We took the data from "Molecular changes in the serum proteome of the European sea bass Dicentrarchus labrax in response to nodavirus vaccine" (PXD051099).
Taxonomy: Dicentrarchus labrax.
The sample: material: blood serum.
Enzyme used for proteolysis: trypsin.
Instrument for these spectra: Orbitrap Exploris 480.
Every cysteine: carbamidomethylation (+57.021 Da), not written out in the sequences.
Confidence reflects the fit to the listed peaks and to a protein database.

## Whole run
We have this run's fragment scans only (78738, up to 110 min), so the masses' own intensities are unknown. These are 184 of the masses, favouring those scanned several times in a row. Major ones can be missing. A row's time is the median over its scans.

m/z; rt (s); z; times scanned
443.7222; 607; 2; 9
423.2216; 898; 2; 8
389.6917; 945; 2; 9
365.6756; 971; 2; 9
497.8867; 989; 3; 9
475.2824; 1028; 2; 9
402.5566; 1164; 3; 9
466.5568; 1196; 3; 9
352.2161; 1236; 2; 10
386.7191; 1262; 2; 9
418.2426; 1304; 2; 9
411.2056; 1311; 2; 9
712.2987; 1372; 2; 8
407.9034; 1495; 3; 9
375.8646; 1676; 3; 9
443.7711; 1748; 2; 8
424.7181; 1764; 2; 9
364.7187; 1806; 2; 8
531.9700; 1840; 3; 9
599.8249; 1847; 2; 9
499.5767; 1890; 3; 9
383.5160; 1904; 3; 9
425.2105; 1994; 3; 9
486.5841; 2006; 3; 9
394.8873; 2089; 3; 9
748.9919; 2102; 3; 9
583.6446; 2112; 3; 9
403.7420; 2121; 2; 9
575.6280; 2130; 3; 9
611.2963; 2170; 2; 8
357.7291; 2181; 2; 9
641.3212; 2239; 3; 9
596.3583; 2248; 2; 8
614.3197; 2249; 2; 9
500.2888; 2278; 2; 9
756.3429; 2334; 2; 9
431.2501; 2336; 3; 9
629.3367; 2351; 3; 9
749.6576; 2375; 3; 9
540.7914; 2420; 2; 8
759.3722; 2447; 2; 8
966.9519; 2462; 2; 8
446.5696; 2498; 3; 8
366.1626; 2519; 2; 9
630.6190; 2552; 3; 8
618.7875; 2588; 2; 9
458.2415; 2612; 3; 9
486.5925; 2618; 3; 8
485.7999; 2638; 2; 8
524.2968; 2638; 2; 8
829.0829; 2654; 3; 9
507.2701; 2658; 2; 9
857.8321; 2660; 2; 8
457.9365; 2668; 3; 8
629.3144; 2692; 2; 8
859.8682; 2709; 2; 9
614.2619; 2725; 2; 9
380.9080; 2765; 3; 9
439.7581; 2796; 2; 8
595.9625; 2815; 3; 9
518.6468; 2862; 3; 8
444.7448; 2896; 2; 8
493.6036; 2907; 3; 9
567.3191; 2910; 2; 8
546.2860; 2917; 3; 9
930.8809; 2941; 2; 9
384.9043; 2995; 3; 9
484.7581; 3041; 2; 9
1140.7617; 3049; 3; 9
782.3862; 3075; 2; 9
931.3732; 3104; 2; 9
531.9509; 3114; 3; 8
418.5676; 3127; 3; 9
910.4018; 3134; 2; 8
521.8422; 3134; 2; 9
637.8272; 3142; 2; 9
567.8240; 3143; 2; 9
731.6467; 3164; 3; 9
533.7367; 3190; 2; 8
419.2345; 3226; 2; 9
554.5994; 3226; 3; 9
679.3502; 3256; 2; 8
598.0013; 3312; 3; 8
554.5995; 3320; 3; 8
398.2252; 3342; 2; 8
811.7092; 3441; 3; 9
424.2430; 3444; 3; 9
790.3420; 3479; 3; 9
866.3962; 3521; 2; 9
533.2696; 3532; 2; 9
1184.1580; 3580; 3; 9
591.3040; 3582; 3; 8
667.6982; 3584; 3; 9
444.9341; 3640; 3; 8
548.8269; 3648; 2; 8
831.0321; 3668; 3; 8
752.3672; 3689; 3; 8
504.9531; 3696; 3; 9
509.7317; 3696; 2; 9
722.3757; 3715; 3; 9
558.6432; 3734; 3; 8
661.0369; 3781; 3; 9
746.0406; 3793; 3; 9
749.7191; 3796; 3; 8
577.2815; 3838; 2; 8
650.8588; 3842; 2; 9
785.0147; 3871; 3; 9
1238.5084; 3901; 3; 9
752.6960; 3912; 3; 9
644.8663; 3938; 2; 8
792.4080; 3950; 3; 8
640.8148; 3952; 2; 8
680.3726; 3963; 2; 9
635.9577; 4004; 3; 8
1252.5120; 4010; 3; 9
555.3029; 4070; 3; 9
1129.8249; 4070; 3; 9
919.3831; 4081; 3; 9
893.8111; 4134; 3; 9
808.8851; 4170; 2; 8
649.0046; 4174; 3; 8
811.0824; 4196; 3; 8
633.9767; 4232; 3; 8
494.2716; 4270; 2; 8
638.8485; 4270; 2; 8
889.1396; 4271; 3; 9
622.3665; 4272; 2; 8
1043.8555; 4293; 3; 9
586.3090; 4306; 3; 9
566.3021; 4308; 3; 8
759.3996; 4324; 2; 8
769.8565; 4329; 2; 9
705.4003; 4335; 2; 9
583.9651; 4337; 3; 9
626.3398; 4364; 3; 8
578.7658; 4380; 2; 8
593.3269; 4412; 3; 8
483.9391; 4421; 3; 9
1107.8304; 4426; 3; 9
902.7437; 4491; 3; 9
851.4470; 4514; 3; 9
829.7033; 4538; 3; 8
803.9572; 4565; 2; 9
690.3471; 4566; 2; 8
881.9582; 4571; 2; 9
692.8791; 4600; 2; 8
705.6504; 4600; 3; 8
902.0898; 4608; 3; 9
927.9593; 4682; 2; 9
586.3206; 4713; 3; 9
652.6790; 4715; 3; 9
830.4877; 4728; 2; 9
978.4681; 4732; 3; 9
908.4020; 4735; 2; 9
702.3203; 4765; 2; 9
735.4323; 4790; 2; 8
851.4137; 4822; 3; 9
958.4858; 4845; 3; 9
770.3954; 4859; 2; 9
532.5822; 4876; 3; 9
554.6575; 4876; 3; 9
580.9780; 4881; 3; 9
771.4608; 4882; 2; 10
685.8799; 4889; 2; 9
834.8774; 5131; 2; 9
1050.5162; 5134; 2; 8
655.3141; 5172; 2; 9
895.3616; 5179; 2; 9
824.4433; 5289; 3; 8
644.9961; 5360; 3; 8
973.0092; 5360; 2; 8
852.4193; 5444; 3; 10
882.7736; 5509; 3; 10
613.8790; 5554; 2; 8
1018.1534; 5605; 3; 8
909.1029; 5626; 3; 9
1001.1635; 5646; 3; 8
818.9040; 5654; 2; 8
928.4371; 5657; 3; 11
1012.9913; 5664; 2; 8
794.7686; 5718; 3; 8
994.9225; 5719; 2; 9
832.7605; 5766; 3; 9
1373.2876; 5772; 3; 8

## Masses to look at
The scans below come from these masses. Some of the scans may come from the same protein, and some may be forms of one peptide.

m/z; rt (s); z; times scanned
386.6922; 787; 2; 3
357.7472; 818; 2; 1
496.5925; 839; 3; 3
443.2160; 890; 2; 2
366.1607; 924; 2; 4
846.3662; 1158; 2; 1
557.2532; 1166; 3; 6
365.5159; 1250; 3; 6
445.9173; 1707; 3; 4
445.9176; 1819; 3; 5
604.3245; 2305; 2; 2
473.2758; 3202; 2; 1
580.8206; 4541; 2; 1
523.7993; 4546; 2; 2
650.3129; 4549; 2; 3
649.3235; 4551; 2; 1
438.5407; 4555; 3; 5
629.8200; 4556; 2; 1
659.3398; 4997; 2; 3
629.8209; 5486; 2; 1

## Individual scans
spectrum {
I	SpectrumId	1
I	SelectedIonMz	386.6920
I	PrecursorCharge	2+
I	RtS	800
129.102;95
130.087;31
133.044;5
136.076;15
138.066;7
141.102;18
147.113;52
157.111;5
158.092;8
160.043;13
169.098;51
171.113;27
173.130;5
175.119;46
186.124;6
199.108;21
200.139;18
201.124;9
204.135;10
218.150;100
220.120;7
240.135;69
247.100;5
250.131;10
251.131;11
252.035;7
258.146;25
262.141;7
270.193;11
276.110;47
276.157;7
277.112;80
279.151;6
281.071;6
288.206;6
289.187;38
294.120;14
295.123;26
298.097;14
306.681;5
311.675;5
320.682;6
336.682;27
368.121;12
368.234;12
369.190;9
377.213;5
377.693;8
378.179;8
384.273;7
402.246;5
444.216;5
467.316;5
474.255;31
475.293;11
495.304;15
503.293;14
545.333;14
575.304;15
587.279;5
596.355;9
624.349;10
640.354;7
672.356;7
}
Peak labels: 147.113 (y1) | 204.135 (y2) | 475.293 (y5) | 306.681 (y6^2) | 298.097 (b2) | 129.102 (y1-H2O) | 130.087 (y1-NH3) | 186.124 (y2-H2O) | 133.044 (a1) | 378.179 (precursor-NH3^2)
First choice: CHTGLGK - 0.30; or anything else - 0.70

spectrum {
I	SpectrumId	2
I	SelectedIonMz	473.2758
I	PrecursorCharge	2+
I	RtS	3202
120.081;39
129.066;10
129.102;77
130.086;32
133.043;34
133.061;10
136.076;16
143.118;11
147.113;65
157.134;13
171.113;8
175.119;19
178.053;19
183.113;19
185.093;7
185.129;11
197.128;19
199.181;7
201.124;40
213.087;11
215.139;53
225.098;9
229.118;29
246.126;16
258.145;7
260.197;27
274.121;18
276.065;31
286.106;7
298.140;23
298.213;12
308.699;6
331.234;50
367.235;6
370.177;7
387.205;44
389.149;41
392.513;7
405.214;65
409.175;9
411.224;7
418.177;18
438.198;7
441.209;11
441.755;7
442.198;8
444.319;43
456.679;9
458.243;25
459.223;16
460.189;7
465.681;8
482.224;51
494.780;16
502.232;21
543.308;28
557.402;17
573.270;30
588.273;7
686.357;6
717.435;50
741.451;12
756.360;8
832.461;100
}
Peak labels: 147.113 (y1) | 260.197 (y2) | 331.234 (y3) | 444.319 (y4) | 557.402 (y5) | 717.435 (y6) | 832.461 (y7) | 229.118 (b2) | 389.149 (b3) | 502.232 (b4) | 686.357 (b6) | 129.102 (y1-H2O) | 130.086 (y1-NH3) | 201.124 (a2) | 298.213 (IIA internal) | 387.205 (CII internal) | 458.243 (CIIA internal) | 133.043 (imm C(cam))
First choice: IDCIIAIK - 0.99

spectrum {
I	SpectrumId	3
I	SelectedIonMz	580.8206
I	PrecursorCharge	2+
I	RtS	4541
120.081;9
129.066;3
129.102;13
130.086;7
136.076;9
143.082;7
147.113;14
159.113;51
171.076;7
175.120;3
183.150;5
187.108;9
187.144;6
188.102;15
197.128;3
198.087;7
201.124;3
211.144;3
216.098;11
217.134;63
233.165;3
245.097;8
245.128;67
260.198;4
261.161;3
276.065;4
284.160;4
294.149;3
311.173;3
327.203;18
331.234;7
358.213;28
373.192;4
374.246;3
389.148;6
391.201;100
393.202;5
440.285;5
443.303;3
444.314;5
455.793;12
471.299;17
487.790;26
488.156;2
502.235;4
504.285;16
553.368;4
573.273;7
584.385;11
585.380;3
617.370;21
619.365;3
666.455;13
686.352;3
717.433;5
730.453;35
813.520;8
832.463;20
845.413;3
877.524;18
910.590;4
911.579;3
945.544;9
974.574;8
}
Compared with scan 2, this peptide measures about 215.09 Da heavier. Recurring here: that scan's y1, y2, y3, y4, y6 and y7.
Peak labels: 147.113 (y1) | 260.198 (y2) | 331.234 (y3) | 444.314 (y4) | 717.433 (y6) | 832.463 (y7) | 945.544 (y8) | 216.098 (b2) | 129.102 (y1-H2O) | 130.086 (y1-NH3) | 198.087 (b2-H2O) | 311.173 (b3-H2O) | 188.102 (a2)
First choice: NTIDCIIAIK - 0.90

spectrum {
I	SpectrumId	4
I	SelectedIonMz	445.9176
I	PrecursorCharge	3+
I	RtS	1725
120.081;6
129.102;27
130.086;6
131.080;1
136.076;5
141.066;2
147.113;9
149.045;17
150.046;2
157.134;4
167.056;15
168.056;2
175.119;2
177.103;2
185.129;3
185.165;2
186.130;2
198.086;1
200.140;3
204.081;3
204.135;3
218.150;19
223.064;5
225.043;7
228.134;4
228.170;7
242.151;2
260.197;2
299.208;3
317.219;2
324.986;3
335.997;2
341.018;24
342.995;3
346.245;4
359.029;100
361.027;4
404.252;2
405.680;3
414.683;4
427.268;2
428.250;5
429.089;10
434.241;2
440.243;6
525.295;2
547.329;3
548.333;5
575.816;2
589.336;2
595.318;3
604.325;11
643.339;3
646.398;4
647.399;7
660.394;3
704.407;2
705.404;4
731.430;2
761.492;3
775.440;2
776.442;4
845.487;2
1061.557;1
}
Peak labels: 147.113 (y1) | 204.135 (y2) | 404.252 (y4) | 845.487 (y8) | 525.295 (y10^2) | 575.816 (y11^2) | 604.325 (y12^2) | 595.318 (b12^2) | 129.102 (y1-H2O) | 130.086 (y1-NH3) | 440.243 (precursor-NH3^3) | 120.081 (imm F)
First choice: KGTGFGIRDLSGK - 0.90

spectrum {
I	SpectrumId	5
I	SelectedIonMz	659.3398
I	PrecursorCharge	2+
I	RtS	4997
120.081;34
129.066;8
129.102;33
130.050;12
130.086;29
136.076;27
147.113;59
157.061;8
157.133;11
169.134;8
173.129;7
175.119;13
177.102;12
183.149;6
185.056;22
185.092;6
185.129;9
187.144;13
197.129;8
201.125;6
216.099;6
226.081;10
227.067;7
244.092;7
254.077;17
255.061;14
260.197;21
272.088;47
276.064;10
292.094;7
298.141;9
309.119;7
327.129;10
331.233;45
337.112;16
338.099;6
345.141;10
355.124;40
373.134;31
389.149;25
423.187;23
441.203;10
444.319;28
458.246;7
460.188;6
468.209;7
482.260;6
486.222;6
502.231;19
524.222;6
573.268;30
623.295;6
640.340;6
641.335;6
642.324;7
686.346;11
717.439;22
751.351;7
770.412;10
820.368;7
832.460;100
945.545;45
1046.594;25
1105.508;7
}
Relative to scan 3, the neutral mass is about 157.04 Da heavier. Shared peaks include scan 3's y1, y2, y3, y4, y6, y7 and y8. Moved by the same mass: scan 3's b2 to 373.134 (b3 here).
Peak labels: 147.113 (y1) | 260.197 (y2) | 331.233 (y3) | 444.319 (y4) | 717.439 (y6) | 832.460 (y7) | 945.545 (y8) | 1046.594 (y9) | 272.088 (b2) | 373.134 (b3) | 486.222 (b4) | 129.102 (y1-H2O) | 130.086 (y1-NH3) | 254.077 (b2-H2O) | 255.061 (b2-NH3) | 355.124 (b3-H2O) | 468.209 (b4-H2O) | 130.050 (a1) | 244.092 (a2) | 345.141 (a3) | 157.133 (IA-CO internal) | 185.129 (IA internal) | 216.099 (NT internal) | 276.064 (DC internal) | 389.149 (IDC internal) | 458.246 (CIIA internal) | 502.231 (IDCI internal)
First choice: (ac)-DNTIDCIIAIK - 0.80; or anything else - 0.20

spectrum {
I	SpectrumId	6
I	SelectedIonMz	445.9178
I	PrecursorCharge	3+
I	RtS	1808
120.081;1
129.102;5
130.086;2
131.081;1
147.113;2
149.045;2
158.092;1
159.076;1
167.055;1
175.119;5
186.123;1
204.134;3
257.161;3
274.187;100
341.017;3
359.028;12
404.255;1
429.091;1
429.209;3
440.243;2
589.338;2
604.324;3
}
The same precursor as scan 4. Recurring here: scan 4's y1, y2, y4 and y12^2.
Peak labels: 147.113 (y1) | 204.134 (y2) | 404.255 (y4) | 604.324 (y12^2) | 186.123 (b2) | 129.102 (y1-H2O) | 130.086 (y1-NH3) | 440.243 (precursor-NH3^3) | 120.081 (imm F)
First choice: KGTGFGIRDLSGK - 0.90

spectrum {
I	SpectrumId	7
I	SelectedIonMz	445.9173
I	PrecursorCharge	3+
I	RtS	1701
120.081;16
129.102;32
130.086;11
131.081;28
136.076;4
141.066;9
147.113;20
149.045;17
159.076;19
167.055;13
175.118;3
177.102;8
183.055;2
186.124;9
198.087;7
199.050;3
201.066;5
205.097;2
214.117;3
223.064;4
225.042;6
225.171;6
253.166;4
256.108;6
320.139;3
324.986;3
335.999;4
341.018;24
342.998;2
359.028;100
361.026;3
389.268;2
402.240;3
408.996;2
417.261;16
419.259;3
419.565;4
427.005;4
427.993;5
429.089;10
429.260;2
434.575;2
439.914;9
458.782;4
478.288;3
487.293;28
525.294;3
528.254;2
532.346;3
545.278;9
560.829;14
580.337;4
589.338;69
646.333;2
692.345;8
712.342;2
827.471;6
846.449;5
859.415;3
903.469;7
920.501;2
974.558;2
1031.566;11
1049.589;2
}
Peak labels: 147.113 (y1) | 419.259 (y4) | 532.346 (y5) | 402.240 (y7^2) | 458.782 (y8^2) | 487.293 (y9^2) | 560.829 (y10^2) | 589.338 (y11^2) | 159.076 (b2) | 129.102 (y1-H2O) | 130.086 (y1-NH3) | 478.288 (y9-H2O^2) | 580.337 (y11-H2O^2) | 141.066 (b2-H2O) | 198.087 (b3-H2O) | 131.081 (a2) | 439.914 (precursor-H2O^3) | 120.081 (imm F)
First choice: GTGFGIRDLSGKK - 0.99

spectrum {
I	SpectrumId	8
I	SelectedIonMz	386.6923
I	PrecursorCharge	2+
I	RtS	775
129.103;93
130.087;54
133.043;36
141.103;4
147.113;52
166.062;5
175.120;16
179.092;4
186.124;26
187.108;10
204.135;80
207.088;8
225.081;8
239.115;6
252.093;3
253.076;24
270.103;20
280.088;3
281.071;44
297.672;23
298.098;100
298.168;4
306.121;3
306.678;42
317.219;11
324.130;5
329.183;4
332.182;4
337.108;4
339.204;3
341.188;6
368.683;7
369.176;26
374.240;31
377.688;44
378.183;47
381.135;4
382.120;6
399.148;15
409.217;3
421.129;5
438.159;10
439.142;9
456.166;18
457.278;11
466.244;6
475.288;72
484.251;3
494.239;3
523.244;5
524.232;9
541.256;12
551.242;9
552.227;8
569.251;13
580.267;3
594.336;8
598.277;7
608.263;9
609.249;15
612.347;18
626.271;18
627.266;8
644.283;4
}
Peak labels: 147.113 (y1) | 204.135 (y2) | 317.219 (y3) | 374.240 (y4) | 475.288 (y5) | 612.347 (y6) | 306.678 (y6^2) | 298.098 (b2) | 399.148 (b3) | 456.166 (b4) | 569.251 (b5) | 626.271 (b6) | 129.103 (y1-H2O) | 130.087 (y1-NH3) | 186.124 (y2-H2O) | 187.108 (y2-NH3) | 457.278 (y5-H2O) | 594.336 (y6-H2O) | 297.672 (y6-H2O^2) | 280.088 (b2-H2O) | 381.135 (b3-H2O) | 438.159 (b4-H2O) | 551.242 (b5-H2O) | 608.263 (b6-H2O) | 133.043 (a1) | 270.103 (a2) | 541.256 (a5) | 598.277 (a6) | 377.688 (precursor-H2O^2) | 378.183 (precursor-NH3^2) | 239.115 (HT internal) | 329.183 (TGLG internal) | 409.217 (HTGL internal)
First choice: CHTGLGK - 0.99

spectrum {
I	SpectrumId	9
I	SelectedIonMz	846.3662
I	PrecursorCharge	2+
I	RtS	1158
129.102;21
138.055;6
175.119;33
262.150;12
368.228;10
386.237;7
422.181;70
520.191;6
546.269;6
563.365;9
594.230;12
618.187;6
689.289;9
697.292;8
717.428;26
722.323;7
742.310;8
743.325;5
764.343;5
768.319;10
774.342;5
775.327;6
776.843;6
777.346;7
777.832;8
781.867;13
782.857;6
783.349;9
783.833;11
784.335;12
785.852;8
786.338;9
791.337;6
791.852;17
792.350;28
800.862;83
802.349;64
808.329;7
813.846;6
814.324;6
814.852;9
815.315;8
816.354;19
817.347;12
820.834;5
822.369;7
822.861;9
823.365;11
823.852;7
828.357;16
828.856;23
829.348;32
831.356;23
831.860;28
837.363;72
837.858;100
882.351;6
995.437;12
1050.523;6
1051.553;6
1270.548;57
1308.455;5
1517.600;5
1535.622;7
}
Peak labels: 175.119 (y1) | 262.150 (y2) | 422.181 (y3) | 594.230 (y5) | 722.323 (y6) | 882.351 (y7) | 995.437 (y8) | 774.342 (y12^2) | 386.237 (b4) | 546.269 (b5) | 697.292 (b6) | 1270.548 (b11) | 1517.600 (b13) | 368.228 (b4-H2O) | 837.363 (precursor-H2O^2) | 837.858 (precursor-NH3^2)
First choice: GSKLCELCKGDCSR, carrying a sodium ion in place of a proton (+21.982 Da) at an undetermined site - 0.90

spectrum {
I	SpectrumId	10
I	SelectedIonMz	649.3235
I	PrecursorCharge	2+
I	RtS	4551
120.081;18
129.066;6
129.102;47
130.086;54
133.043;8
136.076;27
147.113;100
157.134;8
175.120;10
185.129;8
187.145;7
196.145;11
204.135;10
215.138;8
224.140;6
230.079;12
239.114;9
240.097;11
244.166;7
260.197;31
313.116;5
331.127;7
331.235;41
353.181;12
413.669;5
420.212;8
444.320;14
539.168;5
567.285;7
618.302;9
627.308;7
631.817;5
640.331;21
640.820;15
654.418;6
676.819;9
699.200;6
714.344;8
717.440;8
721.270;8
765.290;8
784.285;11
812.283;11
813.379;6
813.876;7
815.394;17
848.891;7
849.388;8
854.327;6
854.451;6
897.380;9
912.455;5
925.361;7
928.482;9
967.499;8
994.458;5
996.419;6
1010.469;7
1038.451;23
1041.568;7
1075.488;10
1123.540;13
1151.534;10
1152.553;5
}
Relative to scan 3, this peptide measures about 137.01 Da heavier. Shared peaks include scan 3's y1, y2, y3, y4 and y6.
Peak labels: 147.113 (y1) | 260.197 (y2) | 331.235 (y3) | 444.320 (y4) | 717.440 (y6) | 854.451 (y7) | 230.079 (b2) | 331.127 (b3) | 854.327 (b7) | 1038.451 (b9) | 1151.534 (b10) | 129.102 (y1-H2O) | 130.086 (y1-NH3) | 313.116 (b3-H2O) | 1123.540 (a10) | 640.331 (precursor-H2O^2) | 640.820 (precursor-NH3^2) | 157.134 (IA-CO internal) | 185.129 (IA internal) | 187.145 (TI-CO internal) | 215.138 (TI internal) | 133.043 (imm C(cam))
First choice: DNTIDCIIAIK plus a sodium ion in place of a proton (+21.982 Da), site not determined - 0.90

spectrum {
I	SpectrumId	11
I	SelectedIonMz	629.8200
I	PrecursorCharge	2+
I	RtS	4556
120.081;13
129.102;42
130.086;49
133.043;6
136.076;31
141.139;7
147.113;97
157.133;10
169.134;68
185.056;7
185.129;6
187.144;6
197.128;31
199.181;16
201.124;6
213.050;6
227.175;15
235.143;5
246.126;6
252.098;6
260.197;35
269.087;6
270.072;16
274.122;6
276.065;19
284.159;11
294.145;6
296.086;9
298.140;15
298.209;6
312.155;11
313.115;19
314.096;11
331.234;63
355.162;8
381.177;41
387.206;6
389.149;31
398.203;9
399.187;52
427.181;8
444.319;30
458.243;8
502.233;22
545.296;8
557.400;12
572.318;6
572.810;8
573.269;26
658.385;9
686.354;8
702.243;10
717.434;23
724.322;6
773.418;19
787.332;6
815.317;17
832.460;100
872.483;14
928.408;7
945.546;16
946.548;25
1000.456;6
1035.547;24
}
Compared with scan 10, the neutral mass is about 39.01 Da lighter. Recurring here: that scan's y1, y2, y3, y4 and y6. Shifted by that mass: scan 10's b7 to 815.317.
Peak labels: 147.113 (y1) | 260.197 (y2) | 331.234 (y3) | 444.319 (y4) | 557.400 (y5) | 717.434 (y6) | 832.460 (y7) | 945.546 (y8) | 213.050 (b2) | 314.096 (b3) | 427.181 (b4) | 702.243 (b6) | 815.317 (b7) | 928.408 (b8) | 129.102 (y1-H2O) | 130.086 (y1-NH3) | 296.086 (b3-H2O) | 185.056 (a2) | 399.187 (a4) | 787.332 (a7) | 157.133 (IA-CO internal) | 185.129 (IA internal) | 199.181 (II-CO internal) | 227.175 (II internal) | 246.126 (CI-CO internal) | 274.122 (CI internal) | 276.065 (DC internal) | 294.145 (N(-nh3)TI-H2O internal) | 312.155 (N(-nh3)TI internal) | 387.206 (CII internal) | 389.149 (IDC internal) | 458.243 (CIIA internal) | 502.233 (IDCI internal) | 133.043 (imm C(cam))
First choice: DN(-nh3)TIDCIIAIK - 0.70; or anything else - 0.30

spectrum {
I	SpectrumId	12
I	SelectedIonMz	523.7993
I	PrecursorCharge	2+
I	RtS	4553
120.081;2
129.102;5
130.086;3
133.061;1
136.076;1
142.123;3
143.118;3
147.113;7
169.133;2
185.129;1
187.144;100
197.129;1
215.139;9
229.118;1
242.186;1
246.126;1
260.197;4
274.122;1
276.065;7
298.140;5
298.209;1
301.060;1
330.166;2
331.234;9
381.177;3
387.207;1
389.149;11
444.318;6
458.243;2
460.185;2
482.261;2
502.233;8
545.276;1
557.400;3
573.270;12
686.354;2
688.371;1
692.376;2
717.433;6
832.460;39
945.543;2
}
Compared with scan 2, this peptide measures about 101.05 Da heavier. Recurring here: scan 2's y1, y2, y3, y4, y5, y6 and y7. Shifted by that mass: that scan's b2 to 330.166 (b3 here).
Peak labels: 147.113 (y1) | 260.197 (y2) | 331.234 (y3) | 444.318 (y4) | 557.400 (y5) | 717.433 (y6) | 832.460 (y7) | 945.543 (y8) | 215.139 (b2) | 330.166 (b3) | 129.102 (y1-H2O) | 130.086 (y1-NH3) | 242.186 (y2-H2O) | 197.129 (b2-H2O) | 187.144 (a2) | 185.129 (IA internal) | 229.118 (ID internal) | 246.126 (CI-CO internal) | 274.122 (CI internal) | 276.065 (DC internal) | 387.207 (CII internal) | 389.149 (IDC internal) | 458.243 (CIIA internal) | 502.233 (IDCI internal)
First choice: TIDCIIAIK - 0.99

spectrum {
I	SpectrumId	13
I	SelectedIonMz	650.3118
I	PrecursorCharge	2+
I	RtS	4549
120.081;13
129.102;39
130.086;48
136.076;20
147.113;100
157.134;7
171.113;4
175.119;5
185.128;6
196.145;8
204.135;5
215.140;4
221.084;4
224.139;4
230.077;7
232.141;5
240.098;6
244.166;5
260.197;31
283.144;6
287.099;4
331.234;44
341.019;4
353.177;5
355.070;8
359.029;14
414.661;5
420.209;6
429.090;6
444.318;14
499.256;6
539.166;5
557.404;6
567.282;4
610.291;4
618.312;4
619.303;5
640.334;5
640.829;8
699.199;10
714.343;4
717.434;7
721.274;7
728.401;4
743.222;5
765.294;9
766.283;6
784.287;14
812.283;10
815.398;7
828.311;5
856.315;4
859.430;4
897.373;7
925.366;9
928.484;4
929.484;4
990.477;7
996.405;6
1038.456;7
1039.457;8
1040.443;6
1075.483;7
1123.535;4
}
Relative to scan 10, this peptide measures about 1.98 Da heavier. Shared peaks include scan 10's b2, y1, y2, y3, y4 and y6. Moved by the same mass: scan 10's b7 to 856.315.
Peak labels: 147.113 (y1) | 260.197 (y2) | 331.234 (y3) | 444.318 (y4) | 557.404 (y5) | 717.434 (y6) | 230.077 (b2) | 743.222 (b6) | 856.315 (b7) | 129.102 (y1-H2O) | 130.086 (y1-NH3) | 828.311 (a7) | 157.134 (IA-CO internal) | 185.128 (IA internal) | 215.140 (TI internal)
First choice: DNTIDCIIAIK and an aluminium ion in place of three protons (+23.958 Da), position not fixed by the fragments - 0.90

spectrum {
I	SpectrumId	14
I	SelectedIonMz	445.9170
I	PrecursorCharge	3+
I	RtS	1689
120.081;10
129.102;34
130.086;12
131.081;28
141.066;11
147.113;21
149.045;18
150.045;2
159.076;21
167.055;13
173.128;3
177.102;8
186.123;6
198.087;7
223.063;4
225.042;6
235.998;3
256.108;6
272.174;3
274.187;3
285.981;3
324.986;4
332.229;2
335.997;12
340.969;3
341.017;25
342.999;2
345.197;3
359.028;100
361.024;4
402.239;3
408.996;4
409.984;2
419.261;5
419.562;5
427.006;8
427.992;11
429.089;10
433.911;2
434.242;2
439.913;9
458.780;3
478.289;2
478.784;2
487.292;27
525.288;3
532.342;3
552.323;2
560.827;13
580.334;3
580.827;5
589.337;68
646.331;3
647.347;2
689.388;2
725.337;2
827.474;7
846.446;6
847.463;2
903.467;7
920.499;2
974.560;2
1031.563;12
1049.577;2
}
Same precursor as scan 7 and at about the same time. Recurring here: scan 7's y1, y4, y5, y7^2, y8^2, y9^2, y10^2 and y11^2.
Peak labels: 147.113 (y1) | 332.229 (y3) | 419.261 (y4) | 532.342 (y5) | 402.239 (y7^2) | 458.780 (y8^2) | 487.292 (y9^2) | 560.827 (y10^2) | 589.337 (y11^2) | 159.076 (b2) | 129.102 (y1-H2O) | 130.086 (y1-NH3) | 478.289 (y9-H2O^2) | 478.784 (y9-NH3^2) | 580.334 (y11-H2O^2) | 580.827 (y11-NH3^2) | 141.066 (b2-H2O) | 198.087 (b3-H2O) | 131.081 (a2) | 439.913 (precursor-H2O^3) | 186.123 (GK internal) | 120.081 (imm F)
First choice: GTGFGIRDLSGKK - 0.99

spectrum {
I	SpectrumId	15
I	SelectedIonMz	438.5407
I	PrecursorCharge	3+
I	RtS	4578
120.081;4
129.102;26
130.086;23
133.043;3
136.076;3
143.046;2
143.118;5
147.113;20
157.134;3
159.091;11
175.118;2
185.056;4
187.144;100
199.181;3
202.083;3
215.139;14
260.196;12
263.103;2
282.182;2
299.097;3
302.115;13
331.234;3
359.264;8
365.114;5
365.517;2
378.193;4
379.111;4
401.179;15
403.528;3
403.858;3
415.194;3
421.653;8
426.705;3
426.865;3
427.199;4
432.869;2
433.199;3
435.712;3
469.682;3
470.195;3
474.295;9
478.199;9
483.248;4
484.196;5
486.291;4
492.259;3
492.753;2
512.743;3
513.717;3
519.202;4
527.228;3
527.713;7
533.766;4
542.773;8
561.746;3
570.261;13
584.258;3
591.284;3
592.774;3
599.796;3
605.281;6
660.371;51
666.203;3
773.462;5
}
Relative to scan 13, the neutral mass is about 13.99 Da heavier. The peaks in common include scan 13's y1, y2 and y3.
Peak labels: 147.113 (y1) | 260.196 (y2) | 331.234 (y3) | 435.712 (y7^2) | 542.773 (y9^2) | 599.796 (y10^2) | 129.102 (y1-H2O) | 130.086 (y1-NH3) | 426.705 (y7-H2O^2) | 427.199 (y7-NH3^2) | 483.248 (y8-H2O^2) | 533.766 (y9-H2O^2) | 591.284 (y10-NH3^2) | 202.083 (a2) | 432.869 (precursor-NH3^3) | 133.043 (imm C(cam))
First choice: DNTIDCIIAIK, carrying a calcium ion in place of two protons (+37.947 Da) at an undetermined site - 0.90

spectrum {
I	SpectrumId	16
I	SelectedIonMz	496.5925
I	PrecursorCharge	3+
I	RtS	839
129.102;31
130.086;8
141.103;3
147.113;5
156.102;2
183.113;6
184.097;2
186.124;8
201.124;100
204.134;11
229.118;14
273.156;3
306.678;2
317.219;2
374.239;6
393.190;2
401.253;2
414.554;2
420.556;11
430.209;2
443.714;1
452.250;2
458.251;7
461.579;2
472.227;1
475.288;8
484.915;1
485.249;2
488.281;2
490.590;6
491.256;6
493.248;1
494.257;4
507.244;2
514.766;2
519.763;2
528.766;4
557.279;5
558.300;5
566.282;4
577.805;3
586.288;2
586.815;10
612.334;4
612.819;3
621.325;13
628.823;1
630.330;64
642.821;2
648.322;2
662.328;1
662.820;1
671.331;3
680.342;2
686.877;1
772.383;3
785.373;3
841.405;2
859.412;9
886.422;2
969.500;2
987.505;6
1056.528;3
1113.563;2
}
Relative to scan 8, the neutral mass is about 715.39 Da heavier. The peaks in common include scan 8's y1, y2, y3, y4, y5 and y6^2.
Peak labels: 147.113 (y1) | 204.134 (y2) | 317.219 (y3) | 374.239 (y4) | 475.288 (y5) | 306.678 (y6^2) | 772.383 (y7) | 859.412 (y8) | 430.209 (y8^2) | 987.505 (y9) | 494.257 (y9^2) | 558.300 (y10^2) | 586.815 (y11^2) | 630.330 (y12^2) | 420.556 (y12^3) | 686.877 (y13^2) | 458.251 (y13^3) | 229.118 (b2) | 507.244 (b9^2) | 586.288 (b11^2) | 642.821 (b12^2) | 671.331 (b13^2) | 129.102 (y1-H2O) | 130.086 (y1-NH3) | 186.124 (y2-H2O) | 841.405 (y8-H2O) | 969.500 (y9-H2O) | 485.249 (y9-H2O^2) | 577.805 (y11-H2O^2) | 621.325 (y12-H2O^2) | 662.328 (b13-H2O^2) | 662.820 (b13-NH3^2) | 201.124 (a2) | 490.590 (precursor-H2O^3) | 273.156 (SGK internal) | 401.253 (SGKK internal)
First choice: DLSGKKSCHTGLGK - 0.99

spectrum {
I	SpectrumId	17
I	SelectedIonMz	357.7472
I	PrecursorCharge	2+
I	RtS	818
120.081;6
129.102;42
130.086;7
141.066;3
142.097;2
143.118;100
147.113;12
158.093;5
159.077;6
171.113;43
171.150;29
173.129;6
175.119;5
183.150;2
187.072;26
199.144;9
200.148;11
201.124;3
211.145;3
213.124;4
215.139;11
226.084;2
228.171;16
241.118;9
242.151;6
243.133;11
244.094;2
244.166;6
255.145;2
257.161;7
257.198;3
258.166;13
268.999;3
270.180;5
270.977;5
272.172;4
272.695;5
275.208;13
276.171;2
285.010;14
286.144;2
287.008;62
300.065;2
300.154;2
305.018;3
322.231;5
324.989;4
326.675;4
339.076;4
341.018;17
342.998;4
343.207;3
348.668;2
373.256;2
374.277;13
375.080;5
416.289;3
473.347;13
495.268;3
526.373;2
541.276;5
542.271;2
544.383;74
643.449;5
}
Peak labels: 147.113 (y1) | 275.208 (y2) | 374.277 (y3) | 473.347 (y4) | 544.383 (y5) | 272.695 (y5^2) | 643.449 (y6) | 322.231 (y6^2) | 171.113 (b2) | 242.151 (b3) | 129.102 (y1-H2O) | 130.086 (y1-NH3) | 257.198 (y2-H2O) | 143.118 (a2) | 171.150 (VV-CO internal) | 199.144 (VV internal) | 228.171 (VK internal) | 270.180 (VAV internal)
First choice: AVAVVKK - 0.99

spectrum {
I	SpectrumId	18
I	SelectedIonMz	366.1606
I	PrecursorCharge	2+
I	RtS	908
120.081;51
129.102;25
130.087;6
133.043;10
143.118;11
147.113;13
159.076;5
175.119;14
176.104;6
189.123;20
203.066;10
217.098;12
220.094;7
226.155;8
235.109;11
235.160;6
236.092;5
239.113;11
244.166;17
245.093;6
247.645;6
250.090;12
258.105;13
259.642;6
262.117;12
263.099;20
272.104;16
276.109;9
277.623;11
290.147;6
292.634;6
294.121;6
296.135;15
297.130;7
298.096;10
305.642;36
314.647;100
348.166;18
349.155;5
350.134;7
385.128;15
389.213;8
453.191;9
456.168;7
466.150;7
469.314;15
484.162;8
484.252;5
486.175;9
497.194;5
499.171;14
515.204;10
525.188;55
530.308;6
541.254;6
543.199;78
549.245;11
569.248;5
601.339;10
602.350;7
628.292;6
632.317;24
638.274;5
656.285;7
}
Peak labels: 189.123 (y2) | 484.252 (y5) | 385.128 (b3) | 486.175 (b4) | 543.199 (b5) | 272.104 (b5^2) | 656.285 (b6) | 525.188 (b5-H2O) | 263.099 (b5-H2O^2) | 638.274 (b6-H2O) | 515.204 (a5) | 628.292 (a6) | 296.135 (HTG internal) | 456.168 (CHTG internal) | 133.043 (imm C(cam))
First choice: SCHTGLG - 0.90

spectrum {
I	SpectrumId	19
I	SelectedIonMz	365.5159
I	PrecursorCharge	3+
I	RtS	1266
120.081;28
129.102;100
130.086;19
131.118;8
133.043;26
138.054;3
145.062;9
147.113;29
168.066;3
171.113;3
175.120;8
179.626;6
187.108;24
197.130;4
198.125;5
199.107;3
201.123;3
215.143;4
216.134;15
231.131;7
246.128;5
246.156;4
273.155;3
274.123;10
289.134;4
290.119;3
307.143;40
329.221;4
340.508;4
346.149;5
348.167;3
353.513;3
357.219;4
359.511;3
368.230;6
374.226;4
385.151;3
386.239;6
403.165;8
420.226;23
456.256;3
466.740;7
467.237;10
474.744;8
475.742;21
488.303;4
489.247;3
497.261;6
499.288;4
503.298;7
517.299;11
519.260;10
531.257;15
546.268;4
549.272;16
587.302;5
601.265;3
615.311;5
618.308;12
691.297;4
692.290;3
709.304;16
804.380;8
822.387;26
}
Compared with scan 9, the neutral mass is about 597.19 Da lighter. Recurring here: that scan's b4 and b5. Shifted by that mass, divided by the ion's charge: scan 9's y12^2 to 475.742 (y7^2 here).
Peak labels: 147.113 (y1) | 307.143 (y2) | 420.226 (y3) | 549.272 (y4) | 709.304 (y5) | 822.387 (y6) | 475.742 (y7^2) | 519.260 (y8^2) | 145.062 (b2) | 273.155 (b3) | 386.239 (b4) | 546.268 (b5) | 129.102 (y1-H2O) | 130.086 (y1-NH3) | 289.134 (y2-H2O) | 290.119 (y2-NH3) | 531.257 (y4-H2O) | 691.297 (y5-H2O) | 346.149 (y5-H2O^2) | 804.380 (y6-H2O) | 466.740 (y7-H2O^2) | 467.237 (y7-NH3^2) | 368.230 (b4-H2O) | 359.511 (precursor-H2O^3) | 198.125 (SK-H2O internal) | 216.134 (SK internal) | 246.128 (LC-CO internal) | 274.123 (LC internal) | 329.221 (SKL internal) | 385.151 (LCE-H2O internal) | 403.165 (LCE internal) | 489.247 (SKLC internal) | 133.043 (imm C(cam))
First choice: GSKLCELCK - 0.99

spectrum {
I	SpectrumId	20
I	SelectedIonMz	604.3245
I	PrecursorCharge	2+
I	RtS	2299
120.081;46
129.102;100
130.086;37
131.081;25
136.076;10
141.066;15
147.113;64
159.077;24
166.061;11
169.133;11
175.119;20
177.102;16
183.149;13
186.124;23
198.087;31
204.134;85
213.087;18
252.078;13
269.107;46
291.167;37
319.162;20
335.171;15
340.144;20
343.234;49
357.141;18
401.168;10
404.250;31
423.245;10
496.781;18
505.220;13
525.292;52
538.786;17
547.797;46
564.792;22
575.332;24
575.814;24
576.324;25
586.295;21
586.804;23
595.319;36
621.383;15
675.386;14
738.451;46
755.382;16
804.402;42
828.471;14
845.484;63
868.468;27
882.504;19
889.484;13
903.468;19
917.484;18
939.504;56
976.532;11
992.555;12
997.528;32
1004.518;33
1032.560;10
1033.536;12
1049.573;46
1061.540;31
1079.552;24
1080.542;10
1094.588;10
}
Compared with scan 14, this peptide measures about 128.09 Da lighter. Shared peaks include that scan's b2 and y1. Shifted by that mass, divided by the ion's charge: that scan's y3 to 204.134 (y2 here), y4 to 291.167 (y3 here), y5 to 404.250 (y4 here), y9^2 to 423.245 (y8^2 here), y10^2 to 496.781 (y9^2 here).
Peak labels: 147.113 (y1) | 204.134 (y2) | 291.167 (y3) | 404.250 (y4) | 675.386 (y6) | 845.484 (y8) | 423.245 (y8^2) | 992.555 (y9) | 496.781 (y9^2) | 1049.573 (y10) | 525.292 (y10^2) | 575.814 (y11^2) | 159.077 (b2) | 804.402 (b8) | 917.484 (b9) | 1004.518 (b10) | 1061.540 (b11) | 129.102 (y1-H2O) | 130.086 (y1-NH3) | 186.124 (y2-H2O) | 141.066 (b2-H2O) | 198.087 (b3-H2O) | 131.081 (a2) | 889.484 (a9) | 595.319 (precursor-H2O^2) | 120.081 (imm F)
First choice: GTGFGIRDLSGK - 0.99
Likely also present: MHAINGFVYR/2 at m/z 604.30, with 175.119 (y1) | 269.107 (b2) | 340.144 (b3) | 755.382 (y6) | 868.468 (y7) | 939.504 (y8)

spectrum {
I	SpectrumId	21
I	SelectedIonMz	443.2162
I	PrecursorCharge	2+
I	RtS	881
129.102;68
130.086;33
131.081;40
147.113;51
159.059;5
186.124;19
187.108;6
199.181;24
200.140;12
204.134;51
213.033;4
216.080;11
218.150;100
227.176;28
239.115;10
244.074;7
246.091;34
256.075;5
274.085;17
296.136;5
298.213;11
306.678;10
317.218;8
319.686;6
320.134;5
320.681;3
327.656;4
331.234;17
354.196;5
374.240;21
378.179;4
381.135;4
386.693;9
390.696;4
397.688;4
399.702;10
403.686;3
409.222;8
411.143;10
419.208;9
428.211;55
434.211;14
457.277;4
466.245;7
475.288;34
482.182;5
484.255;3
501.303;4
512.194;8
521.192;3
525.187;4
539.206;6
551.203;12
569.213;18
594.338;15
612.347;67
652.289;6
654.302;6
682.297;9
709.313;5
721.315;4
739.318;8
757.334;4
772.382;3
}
Compared with scan 8, this peptide measures about 113.05 Da heavier. Recurring here: scan 8's y1, y2, y3, y4, y5, y6 and y6^2. Moved by the same mass: that scan's b2 to 411.143 (b3 here), b3 to 512.194 (b4 here), b4 to 569.213 (b5 here), b5 to 682.297 (b6 here), b6 to 739.318 (b7 here).
Peak labels: 147.113 (y1) | 204.134 (y2) | 317.218 (y3) | 374.240 (y4) | 475.288 (y5) | 612.347 (y6) | 306.678 (y6^2) | 772.382 (y7) | 386.693 (y7^2) | 274.085 (b2) | 411.143 (b3) | 512.194 (b4) | 569.213 (b5) | 682.297 (b6) | 739.318 (b7) | 129.102 (y1-H2O) | 130.086 (y1-NH3) | 186.124 (y2-H2O) | 187.108 (y2-NH3) | 457.277 (y5-H2O) | 594.338 (y6-H2O) | 378.179 (y7-NH3^2) | 256.075 (b2-H2O) | 551.203 (b5-H2O) | 721.315 (b7-H2O) | 246.091 (a2) | 654.302 (a6) | 434.211 (precursor-H2O^2) | 239.115 (HT internal) | 296.136 (HTG internal) | 409.222 (HTGL internal)
First choice: (+26)-SCHTGLGK - 0.90

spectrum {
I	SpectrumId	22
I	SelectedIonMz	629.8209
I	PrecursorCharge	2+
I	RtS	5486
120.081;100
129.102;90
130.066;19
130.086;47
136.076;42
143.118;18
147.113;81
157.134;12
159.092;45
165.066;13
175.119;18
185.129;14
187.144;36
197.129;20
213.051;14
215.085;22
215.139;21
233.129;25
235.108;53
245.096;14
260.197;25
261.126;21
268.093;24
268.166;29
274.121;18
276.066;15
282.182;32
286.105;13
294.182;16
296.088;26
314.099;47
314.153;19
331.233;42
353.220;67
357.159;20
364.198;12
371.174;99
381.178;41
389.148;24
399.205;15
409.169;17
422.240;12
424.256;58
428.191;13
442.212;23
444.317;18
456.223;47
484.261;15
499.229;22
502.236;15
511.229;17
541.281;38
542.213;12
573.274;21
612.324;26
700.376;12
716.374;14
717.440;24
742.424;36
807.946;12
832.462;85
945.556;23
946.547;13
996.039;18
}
Against scan 10, this peptide measures about 39.01 Da lighter. Recurring here: that scan's y1, y2, y3, y4 and y6.
Peak labels: 147.113 (y1) | 260.197 (y2) | 331.233 (y3) | 444.317 (y4) | 717.440 (y6) | 832.462 (y7) | 945.556 (y8) | 213.051 (b2) | 314.099 (b3) | 542.213 (b5) | 129.102 (y1-H2O) | 130.086 (y1-NH3) | 296.088 (b3-H2O) | 409.169 (b4-H2O) | 286.105 (a3) | 389.148 (IDC internal) | 502.236 (IDCI internal)
First choice: DN(-nh3)TIDCIIAIK - 0.75; or anything else - 0.25

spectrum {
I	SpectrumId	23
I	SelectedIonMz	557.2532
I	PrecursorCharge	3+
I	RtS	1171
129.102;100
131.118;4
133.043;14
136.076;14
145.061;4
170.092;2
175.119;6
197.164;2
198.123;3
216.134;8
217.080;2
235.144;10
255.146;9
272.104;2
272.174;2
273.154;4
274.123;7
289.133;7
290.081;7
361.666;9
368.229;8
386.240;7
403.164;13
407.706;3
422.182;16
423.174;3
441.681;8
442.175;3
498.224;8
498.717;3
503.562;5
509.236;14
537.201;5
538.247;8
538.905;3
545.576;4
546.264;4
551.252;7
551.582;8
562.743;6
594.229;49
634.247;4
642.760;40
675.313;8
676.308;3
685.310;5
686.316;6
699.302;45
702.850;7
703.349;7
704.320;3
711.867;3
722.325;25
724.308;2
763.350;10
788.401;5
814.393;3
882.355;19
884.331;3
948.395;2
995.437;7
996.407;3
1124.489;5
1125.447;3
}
Compared with scan 9, this peptide measures about 21.98 Da lighter. Shared peaks include that scan's b4, y1, y3, y5, y6, y7 and y8. Moved by the same mass, divided by the ion's charge: scan 9's b6 to 675.313, y12^2 to 763.350.
Peak labels: 175.119 (y1) | 422.182 (y3) | 594.229 (y5) | 722.325 (y6) | 361.666 (y6^2) | 882.355 (y7) | 441.681 (y7^2) | 995.437 (y8) | 498.224 (y8^2) | 1124.489 (y9) | 562.743 (y9^2) | 642.760 (y10^2) | 699.302 (y11^2) | 763.350 (y12^2) | 509.236 (y12^3) | 538.247 (y13^3) | 145.061 (b2) | 273.154 (b3) | 386.240 (b4) | 675.313 (b6) | 788.401 (b7) | 704.320 (y6-H2O) | 634.247 (y10-NH3^2) | 255.146 (b3-H2O) | 368.229 (b4-H2O) | 551.252 (precursor-H2O^3) | 551.582 (precursor-NH3^3) | 198.123 (SK-H2O internal) | 216.134 (SK internal) | 274.123 (LC internal) | 289.133 (CK internal) | 290.081 (CE internal) | 403.164 (LCE internal) | 133.043 (imm C(cam))
First choice: GSKLCELCKGDCSR - 0.99

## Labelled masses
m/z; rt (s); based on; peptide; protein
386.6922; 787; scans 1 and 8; CHTGLGK; Serotransferrin (A0A8C4EEN9)
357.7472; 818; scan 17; AVAVVKK; Serotransferrin (A0A8C4EEN9)
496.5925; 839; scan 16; DLSGKKSCHTGLGK; Serotransferrin (A0A8C4EEN9)
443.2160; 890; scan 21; (+26)-SCHTGLGK; Serotransferrin (A0A8C4EEN9)
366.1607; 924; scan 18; SCHTGLG; Serotransferrin (A0A8C4EEN9)
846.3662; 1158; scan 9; GSKLCELCKGDCSR, carrying a sodium ion in place of a proton (+21.982 Da) at an undetermined site; Serotransferrin (A0A8C4EEN9)
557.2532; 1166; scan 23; GSKLCELCKGDCSR; Serotransferrin (A0A8C4EEN9)
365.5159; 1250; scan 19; GSKLCELCK; Serotransferrin (A0A8C4EEN9)
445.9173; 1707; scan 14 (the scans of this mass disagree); GTGFGIRDLSGKK; Serotransferrin (A0A8C4EEN9)
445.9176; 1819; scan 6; KGTGFGIRDLSGK; Serotransferrin (A0A8C4EEN9)
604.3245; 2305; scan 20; GTGFGIRDLSGK; Serotransferrin (A0A8C4EEN9)
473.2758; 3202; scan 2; IDCIIAIK; Serotransferrin (A0A8C4EEN9)
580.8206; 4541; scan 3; NTIDCIIAIK; Serotransferrin (A0A8C4EEN9)
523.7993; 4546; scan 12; TIDCIIAIK; Serotransferrin (A0A8C4EEN9)
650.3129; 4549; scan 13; DNTIDCIIAIK with an aluminium ion in place of three protons (+23.958 Da); the site is not settled; Serotransferrin (A0A8C4EEN9)
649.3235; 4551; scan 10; DNTIDCIIAIK with a sodium ion in place of a proton (+21.982 Da) (unlocalised); Serotransferrin (A0A8C4EEN9)
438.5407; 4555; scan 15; DNTIDCIIAIK and a calcium ion in place of two protons (+37.947 Da), position not fixed by the fragments; Serotransferrin (A0A8C4EEN9)
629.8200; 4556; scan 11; DN(-nh3)TIDCIIAIK (uncertain); Serotransferrin (A0A8C4EEN9), if the peptide is right
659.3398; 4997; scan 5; (ac)-DNTIDCIIAIK (uncertain); Serotransferrin (A0A8C4EEN9), if the peptide is right
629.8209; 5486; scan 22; DN(-nh3)TIDCIIAIK (uncertain); Serotransferrin (A0A8C4EEN9), if the peptide is right

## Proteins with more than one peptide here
- Scans 2, 3, 4, 6, 7, 8, 9, 10, 12, 13, 14, 15, 16, 17, 18, 19, 20, 21 and 23: 14 peptides of Serotransferrin (A0A8C4EEN9). These scans cover residues 53-63, 106-133 and 179-192 of its 685 residues. Scans 1, 5, 11 and 22 may belong here too.